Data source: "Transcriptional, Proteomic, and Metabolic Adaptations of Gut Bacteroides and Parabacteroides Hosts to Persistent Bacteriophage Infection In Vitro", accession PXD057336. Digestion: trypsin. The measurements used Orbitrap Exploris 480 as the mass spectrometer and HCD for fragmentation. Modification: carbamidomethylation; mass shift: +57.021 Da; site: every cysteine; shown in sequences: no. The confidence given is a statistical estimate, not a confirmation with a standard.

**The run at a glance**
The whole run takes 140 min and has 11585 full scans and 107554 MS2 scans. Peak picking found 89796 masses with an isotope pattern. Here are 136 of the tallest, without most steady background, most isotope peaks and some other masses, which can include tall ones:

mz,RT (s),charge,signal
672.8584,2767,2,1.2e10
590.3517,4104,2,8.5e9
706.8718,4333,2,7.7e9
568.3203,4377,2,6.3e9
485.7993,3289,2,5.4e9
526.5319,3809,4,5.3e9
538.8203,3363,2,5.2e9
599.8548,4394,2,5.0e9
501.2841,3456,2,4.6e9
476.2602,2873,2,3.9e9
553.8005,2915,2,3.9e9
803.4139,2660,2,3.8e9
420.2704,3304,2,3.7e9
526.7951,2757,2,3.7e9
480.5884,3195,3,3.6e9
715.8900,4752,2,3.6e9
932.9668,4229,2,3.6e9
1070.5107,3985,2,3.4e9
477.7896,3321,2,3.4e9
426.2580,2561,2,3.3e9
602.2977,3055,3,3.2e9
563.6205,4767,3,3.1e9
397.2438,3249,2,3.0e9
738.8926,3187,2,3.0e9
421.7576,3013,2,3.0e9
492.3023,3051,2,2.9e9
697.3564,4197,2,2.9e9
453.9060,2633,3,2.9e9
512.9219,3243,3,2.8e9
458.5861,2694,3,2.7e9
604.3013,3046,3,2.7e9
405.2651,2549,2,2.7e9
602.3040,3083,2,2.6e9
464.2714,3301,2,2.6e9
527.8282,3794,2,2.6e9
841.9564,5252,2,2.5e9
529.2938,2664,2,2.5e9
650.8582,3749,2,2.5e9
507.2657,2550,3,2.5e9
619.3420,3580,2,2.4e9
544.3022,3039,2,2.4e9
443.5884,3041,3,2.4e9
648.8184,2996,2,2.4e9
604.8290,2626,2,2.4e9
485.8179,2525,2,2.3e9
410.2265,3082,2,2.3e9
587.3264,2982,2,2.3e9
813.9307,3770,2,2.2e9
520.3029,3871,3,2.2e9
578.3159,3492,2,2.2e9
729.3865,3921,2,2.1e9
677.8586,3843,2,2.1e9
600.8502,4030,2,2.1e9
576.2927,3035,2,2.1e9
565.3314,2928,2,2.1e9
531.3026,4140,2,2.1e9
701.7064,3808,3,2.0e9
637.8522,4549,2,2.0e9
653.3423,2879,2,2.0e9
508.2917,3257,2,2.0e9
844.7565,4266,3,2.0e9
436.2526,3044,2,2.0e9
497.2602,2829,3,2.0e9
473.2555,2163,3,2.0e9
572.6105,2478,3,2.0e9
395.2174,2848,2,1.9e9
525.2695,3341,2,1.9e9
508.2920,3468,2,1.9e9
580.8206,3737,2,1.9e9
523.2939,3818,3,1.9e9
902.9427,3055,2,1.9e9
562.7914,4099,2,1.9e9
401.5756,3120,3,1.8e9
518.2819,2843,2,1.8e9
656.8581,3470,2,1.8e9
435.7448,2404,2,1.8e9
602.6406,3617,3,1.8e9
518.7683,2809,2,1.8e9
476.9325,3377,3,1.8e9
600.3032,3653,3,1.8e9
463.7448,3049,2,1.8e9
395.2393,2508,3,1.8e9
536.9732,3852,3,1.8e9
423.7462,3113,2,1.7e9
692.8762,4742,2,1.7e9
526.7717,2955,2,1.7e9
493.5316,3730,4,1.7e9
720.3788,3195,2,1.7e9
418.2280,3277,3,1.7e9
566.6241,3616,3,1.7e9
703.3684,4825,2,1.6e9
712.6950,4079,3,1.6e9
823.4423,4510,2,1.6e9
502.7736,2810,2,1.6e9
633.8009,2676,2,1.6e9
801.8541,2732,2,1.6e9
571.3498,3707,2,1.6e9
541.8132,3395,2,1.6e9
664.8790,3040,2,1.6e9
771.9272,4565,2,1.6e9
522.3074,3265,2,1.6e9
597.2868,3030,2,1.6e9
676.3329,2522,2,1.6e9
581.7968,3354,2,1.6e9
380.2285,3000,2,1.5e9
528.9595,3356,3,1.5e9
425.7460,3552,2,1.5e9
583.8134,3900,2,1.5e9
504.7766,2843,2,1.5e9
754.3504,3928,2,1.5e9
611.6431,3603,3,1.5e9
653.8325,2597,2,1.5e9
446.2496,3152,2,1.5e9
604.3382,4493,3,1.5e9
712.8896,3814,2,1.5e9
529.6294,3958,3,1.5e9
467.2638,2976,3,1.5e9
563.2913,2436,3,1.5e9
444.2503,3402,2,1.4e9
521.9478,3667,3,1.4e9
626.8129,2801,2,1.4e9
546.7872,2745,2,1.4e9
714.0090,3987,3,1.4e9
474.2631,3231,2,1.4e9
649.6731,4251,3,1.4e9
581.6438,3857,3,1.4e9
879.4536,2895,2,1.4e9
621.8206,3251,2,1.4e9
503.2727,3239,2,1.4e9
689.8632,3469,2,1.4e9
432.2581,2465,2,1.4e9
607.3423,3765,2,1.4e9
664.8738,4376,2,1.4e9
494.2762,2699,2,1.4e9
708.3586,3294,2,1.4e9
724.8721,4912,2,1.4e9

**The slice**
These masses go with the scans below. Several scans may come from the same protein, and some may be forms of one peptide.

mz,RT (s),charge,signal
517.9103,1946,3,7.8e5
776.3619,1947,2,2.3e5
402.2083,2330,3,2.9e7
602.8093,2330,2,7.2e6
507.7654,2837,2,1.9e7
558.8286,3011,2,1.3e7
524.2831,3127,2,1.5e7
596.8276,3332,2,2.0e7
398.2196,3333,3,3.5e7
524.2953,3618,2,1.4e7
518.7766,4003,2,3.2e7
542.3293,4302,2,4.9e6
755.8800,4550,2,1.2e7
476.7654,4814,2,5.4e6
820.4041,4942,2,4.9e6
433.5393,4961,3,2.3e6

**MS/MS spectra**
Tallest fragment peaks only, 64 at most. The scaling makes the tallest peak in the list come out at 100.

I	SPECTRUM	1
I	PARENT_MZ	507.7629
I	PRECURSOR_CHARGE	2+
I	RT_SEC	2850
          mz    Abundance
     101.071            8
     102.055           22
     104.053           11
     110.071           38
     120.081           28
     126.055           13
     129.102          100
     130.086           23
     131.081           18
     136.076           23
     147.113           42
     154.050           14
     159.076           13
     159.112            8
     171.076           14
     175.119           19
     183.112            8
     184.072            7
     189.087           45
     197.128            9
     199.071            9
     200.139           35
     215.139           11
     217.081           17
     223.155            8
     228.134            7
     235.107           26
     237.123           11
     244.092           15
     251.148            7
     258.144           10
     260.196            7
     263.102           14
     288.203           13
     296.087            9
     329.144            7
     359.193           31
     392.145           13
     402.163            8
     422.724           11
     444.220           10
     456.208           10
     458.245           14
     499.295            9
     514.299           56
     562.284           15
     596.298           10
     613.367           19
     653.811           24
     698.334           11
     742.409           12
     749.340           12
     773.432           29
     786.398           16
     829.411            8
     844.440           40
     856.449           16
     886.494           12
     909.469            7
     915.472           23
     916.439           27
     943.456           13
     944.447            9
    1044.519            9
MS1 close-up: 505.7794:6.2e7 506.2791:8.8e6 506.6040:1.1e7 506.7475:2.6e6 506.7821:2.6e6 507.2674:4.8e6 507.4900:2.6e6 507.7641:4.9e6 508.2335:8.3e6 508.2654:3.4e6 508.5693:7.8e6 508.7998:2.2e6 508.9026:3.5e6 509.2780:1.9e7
Peptide call: SANEVPELR, 0.99
What each peak is:
  514.299 y4
  102.055 imm. E
  175.119 y1
  613.367 y5
  131.081 a2
  856.449 y7
  159.076 b2
  288.203 y2
  742.409 y6
  402.163 b4

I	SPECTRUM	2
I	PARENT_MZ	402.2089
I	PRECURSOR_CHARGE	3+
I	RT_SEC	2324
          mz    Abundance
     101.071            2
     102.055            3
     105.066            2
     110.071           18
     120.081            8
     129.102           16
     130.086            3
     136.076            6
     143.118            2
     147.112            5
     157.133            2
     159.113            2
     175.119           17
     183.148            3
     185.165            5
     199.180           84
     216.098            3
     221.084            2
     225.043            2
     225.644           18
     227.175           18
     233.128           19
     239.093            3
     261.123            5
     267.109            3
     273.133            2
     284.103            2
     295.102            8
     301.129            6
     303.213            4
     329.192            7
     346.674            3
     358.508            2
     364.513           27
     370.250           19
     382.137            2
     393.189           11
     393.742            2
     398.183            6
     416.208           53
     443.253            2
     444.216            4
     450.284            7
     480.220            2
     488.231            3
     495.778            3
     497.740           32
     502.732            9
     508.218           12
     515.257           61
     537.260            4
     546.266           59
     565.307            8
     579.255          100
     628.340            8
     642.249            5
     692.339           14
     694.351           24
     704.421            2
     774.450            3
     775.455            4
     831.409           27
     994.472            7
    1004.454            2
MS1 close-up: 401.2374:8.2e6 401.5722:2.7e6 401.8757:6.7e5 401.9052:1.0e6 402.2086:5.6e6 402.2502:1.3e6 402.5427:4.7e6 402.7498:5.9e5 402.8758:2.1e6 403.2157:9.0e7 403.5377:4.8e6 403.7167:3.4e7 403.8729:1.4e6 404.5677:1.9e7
Peptide call: IPYHEDFKR, 0.99
What each peak is:
  546.266 y8²⁺
  416.208 y6²⁺
  497.740 y7²⁺
  364.513 y8³⁺
  831.409 y6
  694.351 y5
  225.644 y3²⁺
  110.071 imm. H
  175.119 y1
  120.081 imm. F
  565.307 y4
  994.472 y7
  450.284 y3
  398.183 int. PYH
  136.076 imm. Y
  642.249 int. PYHED
  303.213 y2
  537.260 y8-H2O²⁺
  102.055 imm. E
  183.148 a2
  382.137 int. HED

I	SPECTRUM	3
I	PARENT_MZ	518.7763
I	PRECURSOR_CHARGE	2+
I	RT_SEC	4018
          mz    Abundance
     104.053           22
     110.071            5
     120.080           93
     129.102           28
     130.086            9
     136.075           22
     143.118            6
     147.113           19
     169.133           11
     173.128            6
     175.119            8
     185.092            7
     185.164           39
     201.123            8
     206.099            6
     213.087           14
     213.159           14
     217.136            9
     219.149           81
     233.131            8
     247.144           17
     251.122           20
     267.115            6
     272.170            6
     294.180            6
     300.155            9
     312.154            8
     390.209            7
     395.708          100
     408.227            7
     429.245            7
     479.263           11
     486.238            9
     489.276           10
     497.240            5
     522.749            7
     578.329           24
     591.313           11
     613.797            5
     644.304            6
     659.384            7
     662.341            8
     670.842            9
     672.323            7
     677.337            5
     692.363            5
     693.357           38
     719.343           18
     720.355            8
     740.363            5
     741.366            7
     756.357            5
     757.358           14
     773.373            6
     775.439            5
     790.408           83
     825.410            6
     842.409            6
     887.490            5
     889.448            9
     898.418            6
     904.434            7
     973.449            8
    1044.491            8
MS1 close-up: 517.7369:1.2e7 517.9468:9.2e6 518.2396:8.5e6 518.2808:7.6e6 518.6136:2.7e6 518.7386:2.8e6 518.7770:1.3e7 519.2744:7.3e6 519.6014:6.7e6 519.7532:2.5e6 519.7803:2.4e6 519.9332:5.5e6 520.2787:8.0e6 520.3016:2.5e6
Peptide call: FVPDVANFK, 0.99
What each peak is:
  395.708 y7²⁺
  120.080 imm. F
  790.408 y7
  219.149 a2
  693.357 y6
  129.102 y1-H2O
  578.329 y5
  147.113 y1
  247.144 b2
  213.087 int. PD
  479.263 y4
  130.086 y1-NH3
  312.154 int. VPD
  408.227 y3
  185.092 int. PD-CO
  644.304 int. PDVANF
  294.180 y2
Likely interfering peptide: VLADLAMNHPEAFK (3+), giving b2 213.159, y5 591.313, y7 842.409, y8 973.449, y9 1044.491

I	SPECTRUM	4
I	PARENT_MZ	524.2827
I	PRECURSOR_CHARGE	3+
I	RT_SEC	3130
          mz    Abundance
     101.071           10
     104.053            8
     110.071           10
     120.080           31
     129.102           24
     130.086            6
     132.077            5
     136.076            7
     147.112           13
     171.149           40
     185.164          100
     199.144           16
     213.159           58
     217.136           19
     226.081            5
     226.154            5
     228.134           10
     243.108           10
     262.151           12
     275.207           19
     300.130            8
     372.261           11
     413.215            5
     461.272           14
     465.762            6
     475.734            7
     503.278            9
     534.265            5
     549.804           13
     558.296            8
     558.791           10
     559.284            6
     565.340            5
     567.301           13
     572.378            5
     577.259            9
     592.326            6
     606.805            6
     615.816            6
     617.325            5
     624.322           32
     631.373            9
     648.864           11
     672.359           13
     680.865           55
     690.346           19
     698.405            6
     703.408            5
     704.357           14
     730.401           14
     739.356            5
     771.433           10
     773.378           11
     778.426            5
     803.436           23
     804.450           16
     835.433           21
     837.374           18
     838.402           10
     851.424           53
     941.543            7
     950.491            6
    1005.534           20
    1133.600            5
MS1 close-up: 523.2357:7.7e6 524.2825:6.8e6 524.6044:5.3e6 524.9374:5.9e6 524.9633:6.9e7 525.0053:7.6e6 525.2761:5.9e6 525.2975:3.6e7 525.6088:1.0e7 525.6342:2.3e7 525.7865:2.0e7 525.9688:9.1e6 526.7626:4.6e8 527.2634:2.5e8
Peptide call: DSNLILNAINDLQK, 0.30 or LNQVQTNRGQGVTR, 0.15 or another sequence or form, 0.55
Another sequence also explains some of the peaks.
What each peak is (top candidate):
  129.102 y1-H2O
  730.401 y6
  147.112 y1
  101.071 imm. Q
  503.278 y4
  130.086 y1-NH3
  617.325 y5
Likely interfering peptide: IVINQGLGM[Oxidation]AVADKK (3+), giving b2 213.159, y2 275.207, y4 461.272, y8 835.433, y10 1005.534, y11 1133.600

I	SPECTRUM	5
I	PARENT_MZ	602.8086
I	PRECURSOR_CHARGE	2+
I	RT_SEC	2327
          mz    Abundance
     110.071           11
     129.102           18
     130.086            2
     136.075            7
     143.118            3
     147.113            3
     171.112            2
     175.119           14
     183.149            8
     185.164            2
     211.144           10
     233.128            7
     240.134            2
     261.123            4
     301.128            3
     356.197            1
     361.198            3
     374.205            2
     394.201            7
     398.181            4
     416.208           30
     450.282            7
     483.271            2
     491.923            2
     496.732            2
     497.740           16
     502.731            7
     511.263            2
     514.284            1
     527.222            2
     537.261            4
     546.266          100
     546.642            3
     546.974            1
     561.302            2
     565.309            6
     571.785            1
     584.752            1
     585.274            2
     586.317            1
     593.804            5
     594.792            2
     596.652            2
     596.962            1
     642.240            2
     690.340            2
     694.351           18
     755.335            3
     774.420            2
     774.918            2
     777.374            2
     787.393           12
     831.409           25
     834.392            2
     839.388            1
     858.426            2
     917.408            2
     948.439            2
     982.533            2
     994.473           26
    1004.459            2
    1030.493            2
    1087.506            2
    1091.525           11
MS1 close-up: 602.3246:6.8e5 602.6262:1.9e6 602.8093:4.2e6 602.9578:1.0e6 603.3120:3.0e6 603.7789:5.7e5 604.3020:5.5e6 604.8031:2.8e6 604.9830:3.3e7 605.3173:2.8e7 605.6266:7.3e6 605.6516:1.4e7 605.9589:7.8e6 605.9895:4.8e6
The same neutral mass as scan 2, in a different charge state and at about the same time. Recurring here: scan 2's y3, y4, y5, y6, y6²⁺, y7, y7²⁺ and y8²⁺.
Peptide call: IPYHEDFKR, 0.99
What each peak is:
  546.266 y8²⁺
  416.208 y6²⁺
  994.473 y7
  831.409 y6
  694.351 y5
  497.740 y7²⁺
  175.119 y1
  110.071 imm. H
  1091.525 y8
  211.144 b2
  183.149 a2
  136.075 imm. Y
  450.282 y3
  233.128 int. PY-CO
  565.309 y4
  593.804 precursor-H2O²⁺
  537.261 y8-H2O²⁺
  261.123 int. PY
  398.181 int. PYH
  301.128 int. YH
  755.335 b6
  1030.493 b8
  511.263 b4
  483.271 a4
  374.205 b3
  527.222 int. PYHE
  356.197 b3-H2O

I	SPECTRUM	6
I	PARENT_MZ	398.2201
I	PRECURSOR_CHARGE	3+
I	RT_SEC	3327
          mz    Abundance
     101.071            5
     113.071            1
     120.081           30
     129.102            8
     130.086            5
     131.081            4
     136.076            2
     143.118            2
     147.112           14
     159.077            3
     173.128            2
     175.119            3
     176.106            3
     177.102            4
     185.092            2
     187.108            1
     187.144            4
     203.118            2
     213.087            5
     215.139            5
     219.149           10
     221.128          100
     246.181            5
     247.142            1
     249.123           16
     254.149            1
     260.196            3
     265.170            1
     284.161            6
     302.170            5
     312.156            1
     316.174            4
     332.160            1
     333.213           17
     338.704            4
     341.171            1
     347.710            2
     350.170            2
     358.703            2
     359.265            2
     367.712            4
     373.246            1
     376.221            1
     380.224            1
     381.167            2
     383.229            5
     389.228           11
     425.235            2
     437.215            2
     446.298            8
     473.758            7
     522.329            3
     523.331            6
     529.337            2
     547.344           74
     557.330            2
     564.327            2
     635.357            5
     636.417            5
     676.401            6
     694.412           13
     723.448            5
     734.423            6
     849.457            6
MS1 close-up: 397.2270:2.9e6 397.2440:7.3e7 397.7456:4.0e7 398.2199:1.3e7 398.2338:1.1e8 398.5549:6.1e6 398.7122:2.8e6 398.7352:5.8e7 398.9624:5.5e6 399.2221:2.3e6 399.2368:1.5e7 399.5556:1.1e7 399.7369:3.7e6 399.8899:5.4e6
Relative to scan 3, this peptide measures about 156.10 Da heavier. The peaks in common include scan 3's b2. Shifted by that mass, divided by the ion's charge: that scan's y3 to 564.327 (y4 here), y4 to 635.357 (y5 here), y5 to 734.423 (y6 here), y6 to 849.457 (y7 here), y7²⁺ to 473.758 (y8²⁺ here).
Peptide call: FVPDVANFKR, 0.99
What each peak is:
  120.081 imm. F
  219.149 a2
  473.758 y8²⁺
  849.457 y7
  734.423 y6
  635.357 y5
  316.174 y8³⁺
  367.712 y6²⁺
  175.119 y1
  425.235 y7²⁺
  564.327 y4
  247.142 b2

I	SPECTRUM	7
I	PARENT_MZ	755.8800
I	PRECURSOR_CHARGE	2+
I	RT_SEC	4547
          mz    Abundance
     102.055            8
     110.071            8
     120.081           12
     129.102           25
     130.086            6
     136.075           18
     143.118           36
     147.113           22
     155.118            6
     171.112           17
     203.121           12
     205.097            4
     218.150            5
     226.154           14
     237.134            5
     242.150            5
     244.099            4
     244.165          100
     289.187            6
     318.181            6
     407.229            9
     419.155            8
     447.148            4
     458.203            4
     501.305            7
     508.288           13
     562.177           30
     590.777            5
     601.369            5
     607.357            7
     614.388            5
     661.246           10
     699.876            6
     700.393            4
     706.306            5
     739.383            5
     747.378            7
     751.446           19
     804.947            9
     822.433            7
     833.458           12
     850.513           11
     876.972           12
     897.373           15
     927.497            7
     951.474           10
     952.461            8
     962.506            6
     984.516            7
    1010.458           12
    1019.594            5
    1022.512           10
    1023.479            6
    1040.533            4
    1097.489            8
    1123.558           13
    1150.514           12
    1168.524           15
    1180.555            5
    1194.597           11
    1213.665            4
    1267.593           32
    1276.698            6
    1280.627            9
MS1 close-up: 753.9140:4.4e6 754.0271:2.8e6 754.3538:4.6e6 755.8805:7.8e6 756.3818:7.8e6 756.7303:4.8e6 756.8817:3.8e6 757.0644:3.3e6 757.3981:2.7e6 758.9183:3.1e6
Peptide call: [Gln->pyro-Glu]-QGDYDVVHLSAVPK, 0.99
What each peak is:
  244.165 y2
  143.118 int. AV-CO
  1267.593 b12
  562.177 b5
  129.102 y1-H2O
  147.113 y1
  751.446 y7
  136.075 imm. Y
  171.112 int. AV
  1168.524 b11
  897.373 b8
  226.154 y2-H2O
  1150.514 b11-H2O
  1010.458 b9
  850.513 y8
  661.246 b6
  419.155 a4
  110.071 imm. H
  1097.489 b10
  501.305 y5
  130.086 y1-NH3
  614.388 y6
  237.134 int. VH
  447.148 b4

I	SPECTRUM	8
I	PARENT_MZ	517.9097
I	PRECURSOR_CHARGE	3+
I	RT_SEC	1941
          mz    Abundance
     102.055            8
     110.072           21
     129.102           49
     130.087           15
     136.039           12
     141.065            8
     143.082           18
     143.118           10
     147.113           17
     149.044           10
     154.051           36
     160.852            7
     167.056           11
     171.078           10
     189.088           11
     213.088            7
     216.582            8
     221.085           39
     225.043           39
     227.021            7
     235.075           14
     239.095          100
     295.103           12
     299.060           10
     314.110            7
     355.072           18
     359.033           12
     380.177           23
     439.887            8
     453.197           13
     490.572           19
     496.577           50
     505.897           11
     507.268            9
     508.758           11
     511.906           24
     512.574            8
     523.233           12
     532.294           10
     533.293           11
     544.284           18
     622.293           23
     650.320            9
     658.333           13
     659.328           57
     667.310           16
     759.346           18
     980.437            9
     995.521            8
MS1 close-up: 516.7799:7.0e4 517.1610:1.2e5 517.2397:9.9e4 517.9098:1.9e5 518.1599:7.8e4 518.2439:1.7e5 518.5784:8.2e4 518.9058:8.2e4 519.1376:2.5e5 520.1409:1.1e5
Peptide call: SM[Oxidation]TEKTVHDVCTK, 0.99
What each peak is:
  659.328 y11²⁺
  496.577 precursor-CH4SO³⁺
  129.102 y1-H2O
  511.906 precursor-H2O³⁺
  380.177 y6²⁺
  622.293 y5
  110.072 imm. H
  544.284 y9²⁺
  759.346 y6
  147.113 y1
  130.087 y1-NH3
  235.075 b2
  523.233 b9²⁺
  171.078 b2-CH4SO
  650.320 y11-H2O²⁺
  439.887 y11³⁺
  102.055 imm. E

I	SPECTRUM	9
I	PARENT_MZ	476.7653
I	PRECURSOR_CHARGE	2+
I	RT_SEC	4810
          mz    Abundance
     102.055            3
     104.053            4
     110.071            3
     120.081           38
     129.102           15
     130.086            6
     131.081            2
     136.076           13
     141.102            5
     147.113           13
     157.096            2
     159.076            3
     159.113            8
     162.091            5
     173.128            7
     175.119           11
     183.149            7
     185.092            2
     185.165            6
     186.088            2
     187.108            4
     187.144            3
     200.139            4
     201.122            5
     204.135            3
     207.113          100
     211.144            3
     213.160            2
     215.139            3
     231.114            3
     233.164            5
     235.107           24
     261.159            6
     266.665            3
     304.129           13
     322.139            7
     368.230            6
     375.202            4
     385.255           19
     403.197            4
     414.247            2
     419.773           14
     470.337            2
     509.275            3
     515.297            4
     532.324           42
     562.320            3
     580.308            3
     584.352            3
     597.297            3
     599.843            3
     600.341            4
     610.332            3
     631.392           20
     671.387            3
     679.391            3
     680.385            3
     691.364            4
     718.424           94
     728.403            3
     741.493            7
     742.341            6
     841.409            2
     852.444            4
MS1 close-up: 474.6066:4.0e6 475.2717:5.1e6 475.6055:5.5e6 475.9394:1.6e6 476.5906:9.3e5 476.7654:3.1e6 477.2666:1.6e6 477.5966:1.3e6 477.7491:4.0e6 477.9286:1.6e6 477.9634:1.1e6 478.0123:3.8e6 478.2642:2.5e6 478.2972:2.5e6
Peptide call: SFSVFPLR, 0.99
What each peak is:
  207.113 a2
  718.424 y6
  532.324 y4
  120.081 imm. F
  235.107 b2
  631.392 y5
  385.255 y3
  304.129 b3-H2O
  175.119 y1
  159.113 int. SV-CO
  322.139 b3
  183.149 int. PL-CO
  368.230 y3-NH3
  187.108 int. SV
  403.197 b4-H2O
  515.297 y4-NH3
  211.144 int. PL
  266.665 y4²⁺

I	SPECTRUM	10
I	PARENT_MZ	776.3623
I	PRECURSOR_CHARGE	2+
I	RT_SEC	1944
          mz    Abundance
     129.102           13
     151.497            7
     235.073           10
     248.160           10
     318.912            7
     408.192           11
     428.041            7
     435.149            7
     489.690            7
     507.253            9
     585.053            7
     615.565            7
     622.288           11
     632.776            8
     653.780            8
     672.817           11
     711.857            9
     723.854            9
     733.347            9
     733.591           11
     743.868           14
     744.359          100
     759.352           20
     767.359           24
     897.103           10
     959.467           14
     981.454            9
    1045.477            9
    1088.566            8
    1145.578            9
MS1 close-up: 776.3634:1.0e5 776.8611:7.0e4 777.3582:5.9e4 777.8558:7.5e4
Same neutral mass as scan 8, at another charge and at about the same time. Shared peaks include that scan's b2, y5 and y6.
Peptide call: SM[Oxidation]TEKTVHDVCTK, 0.99
What each peak is:
  744.359 precursor-CH4SO²⁺
  767.359 precursor-H2O²⁺
  759.352 y6
  959.467 y8
  129.102 y1-H2O
  408.192 y3
  622.288 y5
  235.073 b2
  248.160 y2
  1045.477 b9
  507.253 y4
  723.854 y12-H2O²⁺

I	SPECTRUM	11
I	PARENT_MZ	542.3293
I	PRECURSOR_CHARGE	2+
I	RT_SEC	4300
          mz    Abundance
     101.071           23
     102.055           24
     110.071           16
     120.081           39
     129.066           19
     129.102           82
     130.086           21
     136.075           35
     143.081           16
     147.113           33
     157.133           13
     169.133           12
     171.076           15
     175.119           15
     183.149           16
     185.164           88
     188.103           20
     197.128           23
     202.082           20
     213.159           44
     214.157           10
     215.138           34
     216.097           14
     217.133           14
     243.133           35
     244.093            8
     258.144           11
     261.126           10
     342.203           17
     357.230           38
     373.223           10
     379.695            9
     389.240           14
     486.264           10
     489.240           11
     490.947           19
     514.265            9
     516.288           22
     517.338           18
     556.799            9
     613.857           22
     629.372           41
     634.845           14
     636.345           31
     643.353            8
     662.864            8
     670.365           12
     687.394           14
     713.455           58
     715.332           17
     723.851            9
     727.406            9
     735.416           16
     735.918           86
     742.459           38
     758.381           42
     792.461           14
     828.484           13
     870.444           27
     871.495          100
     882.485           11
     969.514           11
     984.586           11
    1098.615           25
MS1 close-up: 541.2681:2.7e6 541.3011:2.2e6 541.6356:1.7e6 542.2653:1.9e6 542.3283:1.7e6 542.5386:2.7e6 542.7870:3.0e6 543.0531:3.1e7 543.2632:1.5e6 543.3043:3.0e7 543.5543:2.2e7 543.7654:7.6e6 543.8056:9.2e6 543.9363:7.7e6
Peptide call: VLEIINNIR, 0.99
What each peak is:
  871.495 y7
  185.164 a2
  213.159 b2
  629.372 y5
  742.459 y6
  102.055 imm. E
  516.288 y4
  342.203 b3
  175.119 y1
  984.586 y8
Likely interfering peptide: NTQLEIPFKGNVDPVKLEK (4+), giving y1 147.113, b2 216.097, y3 389.240, y4 517.338, y6 713.455, y7 828.484, y10 1098.615

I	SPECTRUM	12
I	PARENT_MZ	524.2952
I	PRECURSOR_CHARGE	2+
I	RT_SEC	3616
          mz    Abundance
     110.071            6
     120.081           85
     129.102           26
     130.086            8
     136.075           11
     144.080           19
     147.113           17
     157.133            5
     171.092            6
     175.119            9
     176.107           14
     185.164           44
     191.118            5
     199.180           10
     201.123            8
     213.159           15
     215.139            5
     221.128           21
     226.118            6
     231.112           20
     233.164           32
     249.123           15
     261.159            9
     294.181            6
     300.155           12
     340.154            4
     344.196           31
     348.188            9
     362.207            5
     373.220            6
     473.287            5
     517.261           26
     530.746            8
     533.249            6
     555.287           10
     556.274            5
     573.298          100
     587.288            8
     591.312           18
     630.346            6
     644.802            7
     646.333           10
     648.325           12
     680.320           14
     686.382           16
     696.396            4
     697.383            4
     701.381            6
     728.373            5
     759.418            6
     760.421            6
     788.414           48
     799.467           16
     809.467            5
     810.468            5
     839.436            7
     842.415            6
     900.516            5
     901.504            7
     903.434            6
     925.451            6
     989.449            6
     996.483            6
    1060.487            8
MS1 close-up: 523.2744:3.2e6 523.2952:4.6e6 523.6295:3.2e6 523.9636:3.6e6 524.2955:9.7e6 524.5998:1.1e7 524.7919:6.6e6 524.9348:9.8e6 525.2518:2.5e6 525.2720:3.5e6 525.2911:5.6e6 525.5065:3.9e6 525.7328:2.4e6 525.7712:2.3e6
Peptide call: FTLIPQNSK, 0.99
What each peak is:
  573.298 y5
  120.081 imm. F
  344.196 b3-H2O
  129.102 y1-H2O
  221.128 a2
  231.112 b2-H2O
  147.113 y1
  686.382 y6
  799.467 y7
  249.123 b2
  555.287 y5-H2O
  348.188 y3
  130.086 y1-NH3
  226.118 int. PQ
  900.516 y8
  215.139 int. TL
  556.274 y5-NH3
  362.207 b3
Likely interfering peptide: VLADLAM[Oxidation]NHPEAFK (3+), giving b2 213.159, y2 294.181, y5 591.312, y6 728.373, y7 842.415, y8 989.449, y9 1060.487

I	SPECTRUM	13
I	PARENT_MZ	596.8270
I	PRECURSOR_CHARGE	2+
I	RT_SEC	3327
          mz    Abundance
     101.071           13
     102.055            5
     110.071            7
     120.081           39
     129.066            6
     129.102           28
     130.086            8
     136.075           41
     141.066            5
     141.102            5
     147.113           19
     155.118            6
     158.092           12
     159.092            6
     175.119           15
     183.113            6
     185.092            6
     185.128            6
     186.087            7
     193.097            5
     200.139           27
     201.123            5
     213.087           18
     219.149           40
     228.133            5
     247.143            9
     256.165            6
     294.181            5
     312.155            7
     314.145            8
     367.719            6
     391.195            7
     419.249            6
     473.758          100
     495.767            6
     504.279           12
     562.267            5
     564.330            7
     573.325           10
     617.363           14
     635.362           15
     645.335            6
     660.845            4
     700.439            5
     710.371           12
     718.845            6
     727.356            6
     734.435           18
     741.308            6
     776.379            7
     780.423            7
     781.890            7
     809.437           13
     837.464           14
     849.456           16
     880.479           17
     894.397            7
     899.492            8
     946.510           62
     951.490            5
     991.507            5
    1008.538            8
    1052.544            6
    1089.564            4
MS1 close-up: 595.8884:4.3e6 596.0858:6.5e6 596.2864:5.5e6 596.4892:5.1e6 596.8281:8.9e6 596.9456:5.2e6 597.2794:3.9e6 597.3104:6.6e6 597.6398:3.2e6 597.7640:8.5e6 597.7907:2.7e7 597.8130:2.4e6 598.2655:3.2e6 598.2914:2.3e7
Same neutral mass as scan 6, at another charge and at about the same time. The peaks in common include that scan's b2, y1, y4, y5, y6, y6²⁺, y7 and y8²⁺.
Peptide call: FVPDVANFKR, 0.99
What each peak is:
  473.758 y8²⁺
  946.510 y8
  219.149 a2
  120.081 imm. F
  734.435 y6
  213.087 int. PD
  849.456 y7
  175.119 y1
  635.362 y5
  158.092 y1-NH3
  247.143 b2
  564.330 y4
  312.155 int. VPD
  367.719 y6²⁺
  185.092 int. PD-CO
Likely interfering peptide: NAQAVAEYLSK (2+), giving y1 147.113, b2 186.087, b3 314.145, y6 710.371, y7 809.437, y8 880.479, y9 1008.538

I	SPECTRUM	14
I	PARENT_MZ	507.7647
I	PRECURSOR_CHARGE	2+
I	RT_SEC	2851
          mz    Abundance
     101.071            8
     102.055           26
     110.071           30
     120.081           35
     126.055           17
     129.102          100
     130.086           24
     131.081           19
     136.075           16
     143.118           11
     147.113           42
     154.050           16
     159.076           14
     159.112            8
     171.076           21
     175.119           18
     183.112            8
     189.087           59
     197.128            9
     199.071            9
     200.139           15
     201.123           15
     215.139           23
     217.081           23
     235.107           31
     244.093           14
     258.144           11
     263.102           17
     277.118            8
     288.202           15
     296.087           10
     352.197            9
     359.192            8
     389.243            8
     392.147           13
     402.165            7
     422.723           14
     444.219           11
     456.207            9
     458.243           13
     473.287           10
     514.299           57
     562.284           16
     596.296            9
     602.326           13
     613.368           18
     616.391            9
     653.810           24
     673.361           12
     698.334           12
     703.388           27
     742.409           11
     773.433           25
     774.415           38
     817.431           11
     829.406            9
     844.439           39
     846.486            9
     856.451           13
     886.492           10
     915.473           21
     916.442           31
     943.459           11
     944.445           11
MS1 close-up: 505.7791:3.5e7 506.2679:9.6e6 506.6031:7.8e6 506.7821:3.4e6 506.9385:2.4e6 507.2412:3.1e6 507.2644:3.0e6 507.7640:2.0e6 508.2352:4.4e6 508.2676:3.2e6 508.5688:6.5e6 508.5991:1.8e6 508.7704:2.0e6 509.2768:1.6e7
Same precursor as scan 1 and at about the same time. Recurring here: scan 1's b2, b4, y1, y2, y4, y5, y6 and y7.
Peptide call: SANEVPELR, 0.90
What each peak is:
  514.299 y4
  102.055 imm. E
  131.081 a2
  175.119 y1
  613.368 y5
  288.202 y2
  159.076 b2
  856.451 y7
  742.409 y6
  402.165 b4

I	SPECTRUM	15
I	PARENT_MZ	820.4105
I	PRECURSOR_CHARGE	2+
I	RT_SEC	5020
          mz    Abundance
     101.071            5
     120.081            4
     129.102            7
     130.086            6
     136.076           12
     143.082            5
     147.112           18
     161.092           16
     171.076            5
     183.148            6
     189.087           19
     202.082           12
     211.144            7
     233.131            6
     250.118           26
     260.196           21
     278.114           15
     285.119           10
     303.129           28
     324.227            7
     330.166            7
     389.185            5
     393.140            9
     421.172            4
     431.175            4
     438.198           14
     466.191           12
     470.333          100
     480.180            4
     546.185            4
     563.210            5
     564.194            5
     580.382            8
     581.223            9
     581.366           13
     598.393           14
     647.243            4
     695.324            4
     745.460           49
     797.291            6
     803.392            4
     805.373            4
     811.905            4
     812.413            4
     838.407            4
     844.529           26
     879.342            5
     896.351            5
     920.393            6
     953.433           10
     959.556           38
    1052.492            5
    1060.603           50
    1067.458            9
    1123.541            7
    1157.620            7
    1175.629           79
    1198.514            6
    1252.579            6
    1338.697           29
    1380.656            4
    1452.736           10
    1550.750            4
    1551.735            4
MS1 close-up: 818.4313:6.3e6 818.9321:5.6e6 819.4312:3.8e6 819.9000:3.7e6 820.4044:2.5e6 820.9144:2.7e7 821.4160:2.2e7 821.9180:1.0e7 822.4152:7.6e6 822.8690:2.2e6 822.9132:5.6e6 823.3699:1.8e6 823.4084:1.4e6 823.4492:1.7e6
Peptide call: no confident match
Seems to contain ions of: TSNYDTDVFQPIIK (2+), giving y1 147.112, b2 189.087, y2 260.196, b3 303.129, b4 466.191, y4 470.333, b5 581.223, y5 598.393, y6 745.460, b7 797.291, y7 844.529, y8 959.556, y9 1060.603, y10 1175.629, y11 1338.697, y12 1452.736

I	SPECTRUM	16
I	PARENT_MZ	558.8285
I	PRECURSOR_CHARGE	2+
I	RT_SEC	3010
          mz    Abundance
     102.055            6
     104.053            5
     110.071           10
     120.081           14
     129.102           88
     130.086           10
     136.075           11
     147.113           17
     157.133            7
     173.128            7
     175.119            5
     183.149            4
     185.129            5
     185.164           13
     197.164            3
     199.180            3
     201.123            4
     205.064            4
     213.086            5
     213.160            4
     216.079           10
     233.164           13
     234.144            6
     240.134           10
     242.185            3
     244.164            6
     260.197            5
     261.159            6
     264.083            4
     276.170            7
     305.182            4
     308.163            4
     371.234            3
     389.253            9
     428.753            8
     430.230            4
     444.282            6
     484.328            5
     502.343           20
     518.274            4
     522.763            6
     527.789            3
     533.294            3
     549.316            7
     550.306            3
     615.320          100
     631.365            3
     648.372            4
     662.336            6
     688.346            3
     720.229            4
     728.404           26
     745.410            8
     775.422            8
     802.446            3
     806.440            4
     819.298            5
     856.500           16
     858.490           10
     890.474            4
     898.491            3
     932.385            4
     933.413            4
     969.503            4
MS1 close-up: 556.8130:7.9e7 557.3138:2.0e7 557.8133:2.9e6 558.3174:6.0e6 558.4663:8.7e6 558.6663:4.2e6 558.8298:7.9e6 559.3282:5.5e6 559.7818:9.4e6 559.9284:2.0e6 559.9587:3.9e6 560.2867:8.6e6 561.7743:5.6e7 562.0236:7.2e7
Peptide call: LFKIPTQGGR, 0.80 or another sequence or form, 0.20
What each peak is:
  615.320 y6
  728.404 y7
  502.343 b4
  856.500 y8
  120.081 imm. F
  233.164 a2
  389.253 b3
  428.753 y8²⁺
  261.159 b2
  484.328 b4-H2O
  175.119 y1
  308.163 y6²⁺

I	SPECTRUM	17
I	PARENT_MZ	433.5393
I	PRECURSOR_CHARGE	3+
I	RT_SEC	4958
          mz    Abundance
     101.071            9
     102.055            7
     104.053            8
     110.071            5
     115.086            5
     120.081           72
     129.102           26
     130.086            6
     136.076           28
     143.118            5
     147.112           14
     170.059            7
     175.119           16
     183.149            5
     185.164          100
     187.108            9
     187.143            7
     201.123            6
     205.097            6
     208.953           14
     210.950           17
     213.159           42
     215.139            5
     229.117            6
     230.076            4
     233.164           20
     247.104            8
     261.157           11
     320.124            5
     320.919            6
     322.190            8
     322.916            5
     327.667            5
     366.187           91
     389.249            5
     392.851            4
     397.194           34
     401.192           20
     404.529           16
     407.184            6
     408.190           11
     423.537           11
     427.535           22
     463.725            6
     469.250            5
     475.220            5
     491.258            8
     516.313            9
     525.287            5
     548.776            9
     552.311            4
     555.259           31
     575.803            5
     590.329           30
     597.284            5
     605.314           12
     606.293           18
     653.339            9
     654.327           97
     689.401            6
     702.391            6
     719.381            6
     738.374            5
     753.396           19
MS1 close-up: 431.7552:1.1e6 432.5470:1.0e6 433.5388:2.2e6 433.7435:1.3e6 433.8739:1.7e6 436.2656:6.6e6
Peptide call: not identified

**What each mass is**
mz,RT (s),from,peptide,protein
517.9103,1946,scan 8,SM[Oxidation]TEKTVHDVCTK,Uncharacterized protein (A0A412PGT6)
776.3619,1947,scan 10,SM[Oxidation]TEKTVHDVCTK,Uncharacterized protein (A0A412PGT6)
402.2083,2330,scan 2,IPYHEDFKR,Chloramphenicol acetyltransferase (A0A4Q5H6P9)
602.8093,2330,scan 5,IPYHEDFKR,Chloramphenicol acetyltransferase (A0A4Q5H6P9)
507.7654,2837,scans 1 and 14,SANEVPELR,Chloramphenicol acetyltransferase (A0A4Q5H6P9)
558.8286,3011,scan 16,LFKIPTQGGR (uncertain),"Uncharacterized protein (A0A412PGT6), if the peptide is right"
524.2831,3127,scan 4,DSNLILNAINDLQK (only a guess),-
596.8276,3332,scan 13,FVPDVANFKR,Uncharacterized protein (A0A412PGT6)
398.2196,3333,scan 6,FVPDVANFKR,Uncharacterized protein (A0A412PGT6)
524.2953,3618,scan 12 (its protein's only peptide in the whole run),FTLIPQNSK,yhiM (rests on one peptide)
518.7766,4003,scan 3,FVPDVANFK,Uncharacterized protein (A0A412PGT6)
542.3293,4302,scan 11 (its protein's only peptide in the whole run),VLEIINNIR,Acyl carrier protein (A0A4Q5HCP6) (rests on one peptide)
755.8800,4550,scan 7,[Gln->pyro-Glu]-QGDYDVVHLSAVPK,Chloramphenicol acetyltransferase (A0A4Q5H6P9)
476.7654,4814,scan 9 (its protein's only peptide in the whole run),SFSVFPLR,rnpA (rests on one peptide)
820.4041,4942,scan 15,unlabelled,-
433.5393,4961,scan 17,unlabelled,-

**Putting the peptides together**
- Scans 1, 2, 5, 7 and 14: 3 peptides of Chloramphenicol acetyltransferase (EAJ06_20505, A0A4Q5H6P9, Bacteroides intestinalis). These scans cover residues 60-68, 101-109 and 137-150 of its 219 residues.
- Scans 3, 6, 8, 10 and 13: 3 peptides of Uncharacterized protein (DWX27_04100, A0A412PGT6, Bacteroides intestinalis). These scans cover residues 46-55 and 144-156 of its 208 residues. Scan 16 may belong here too.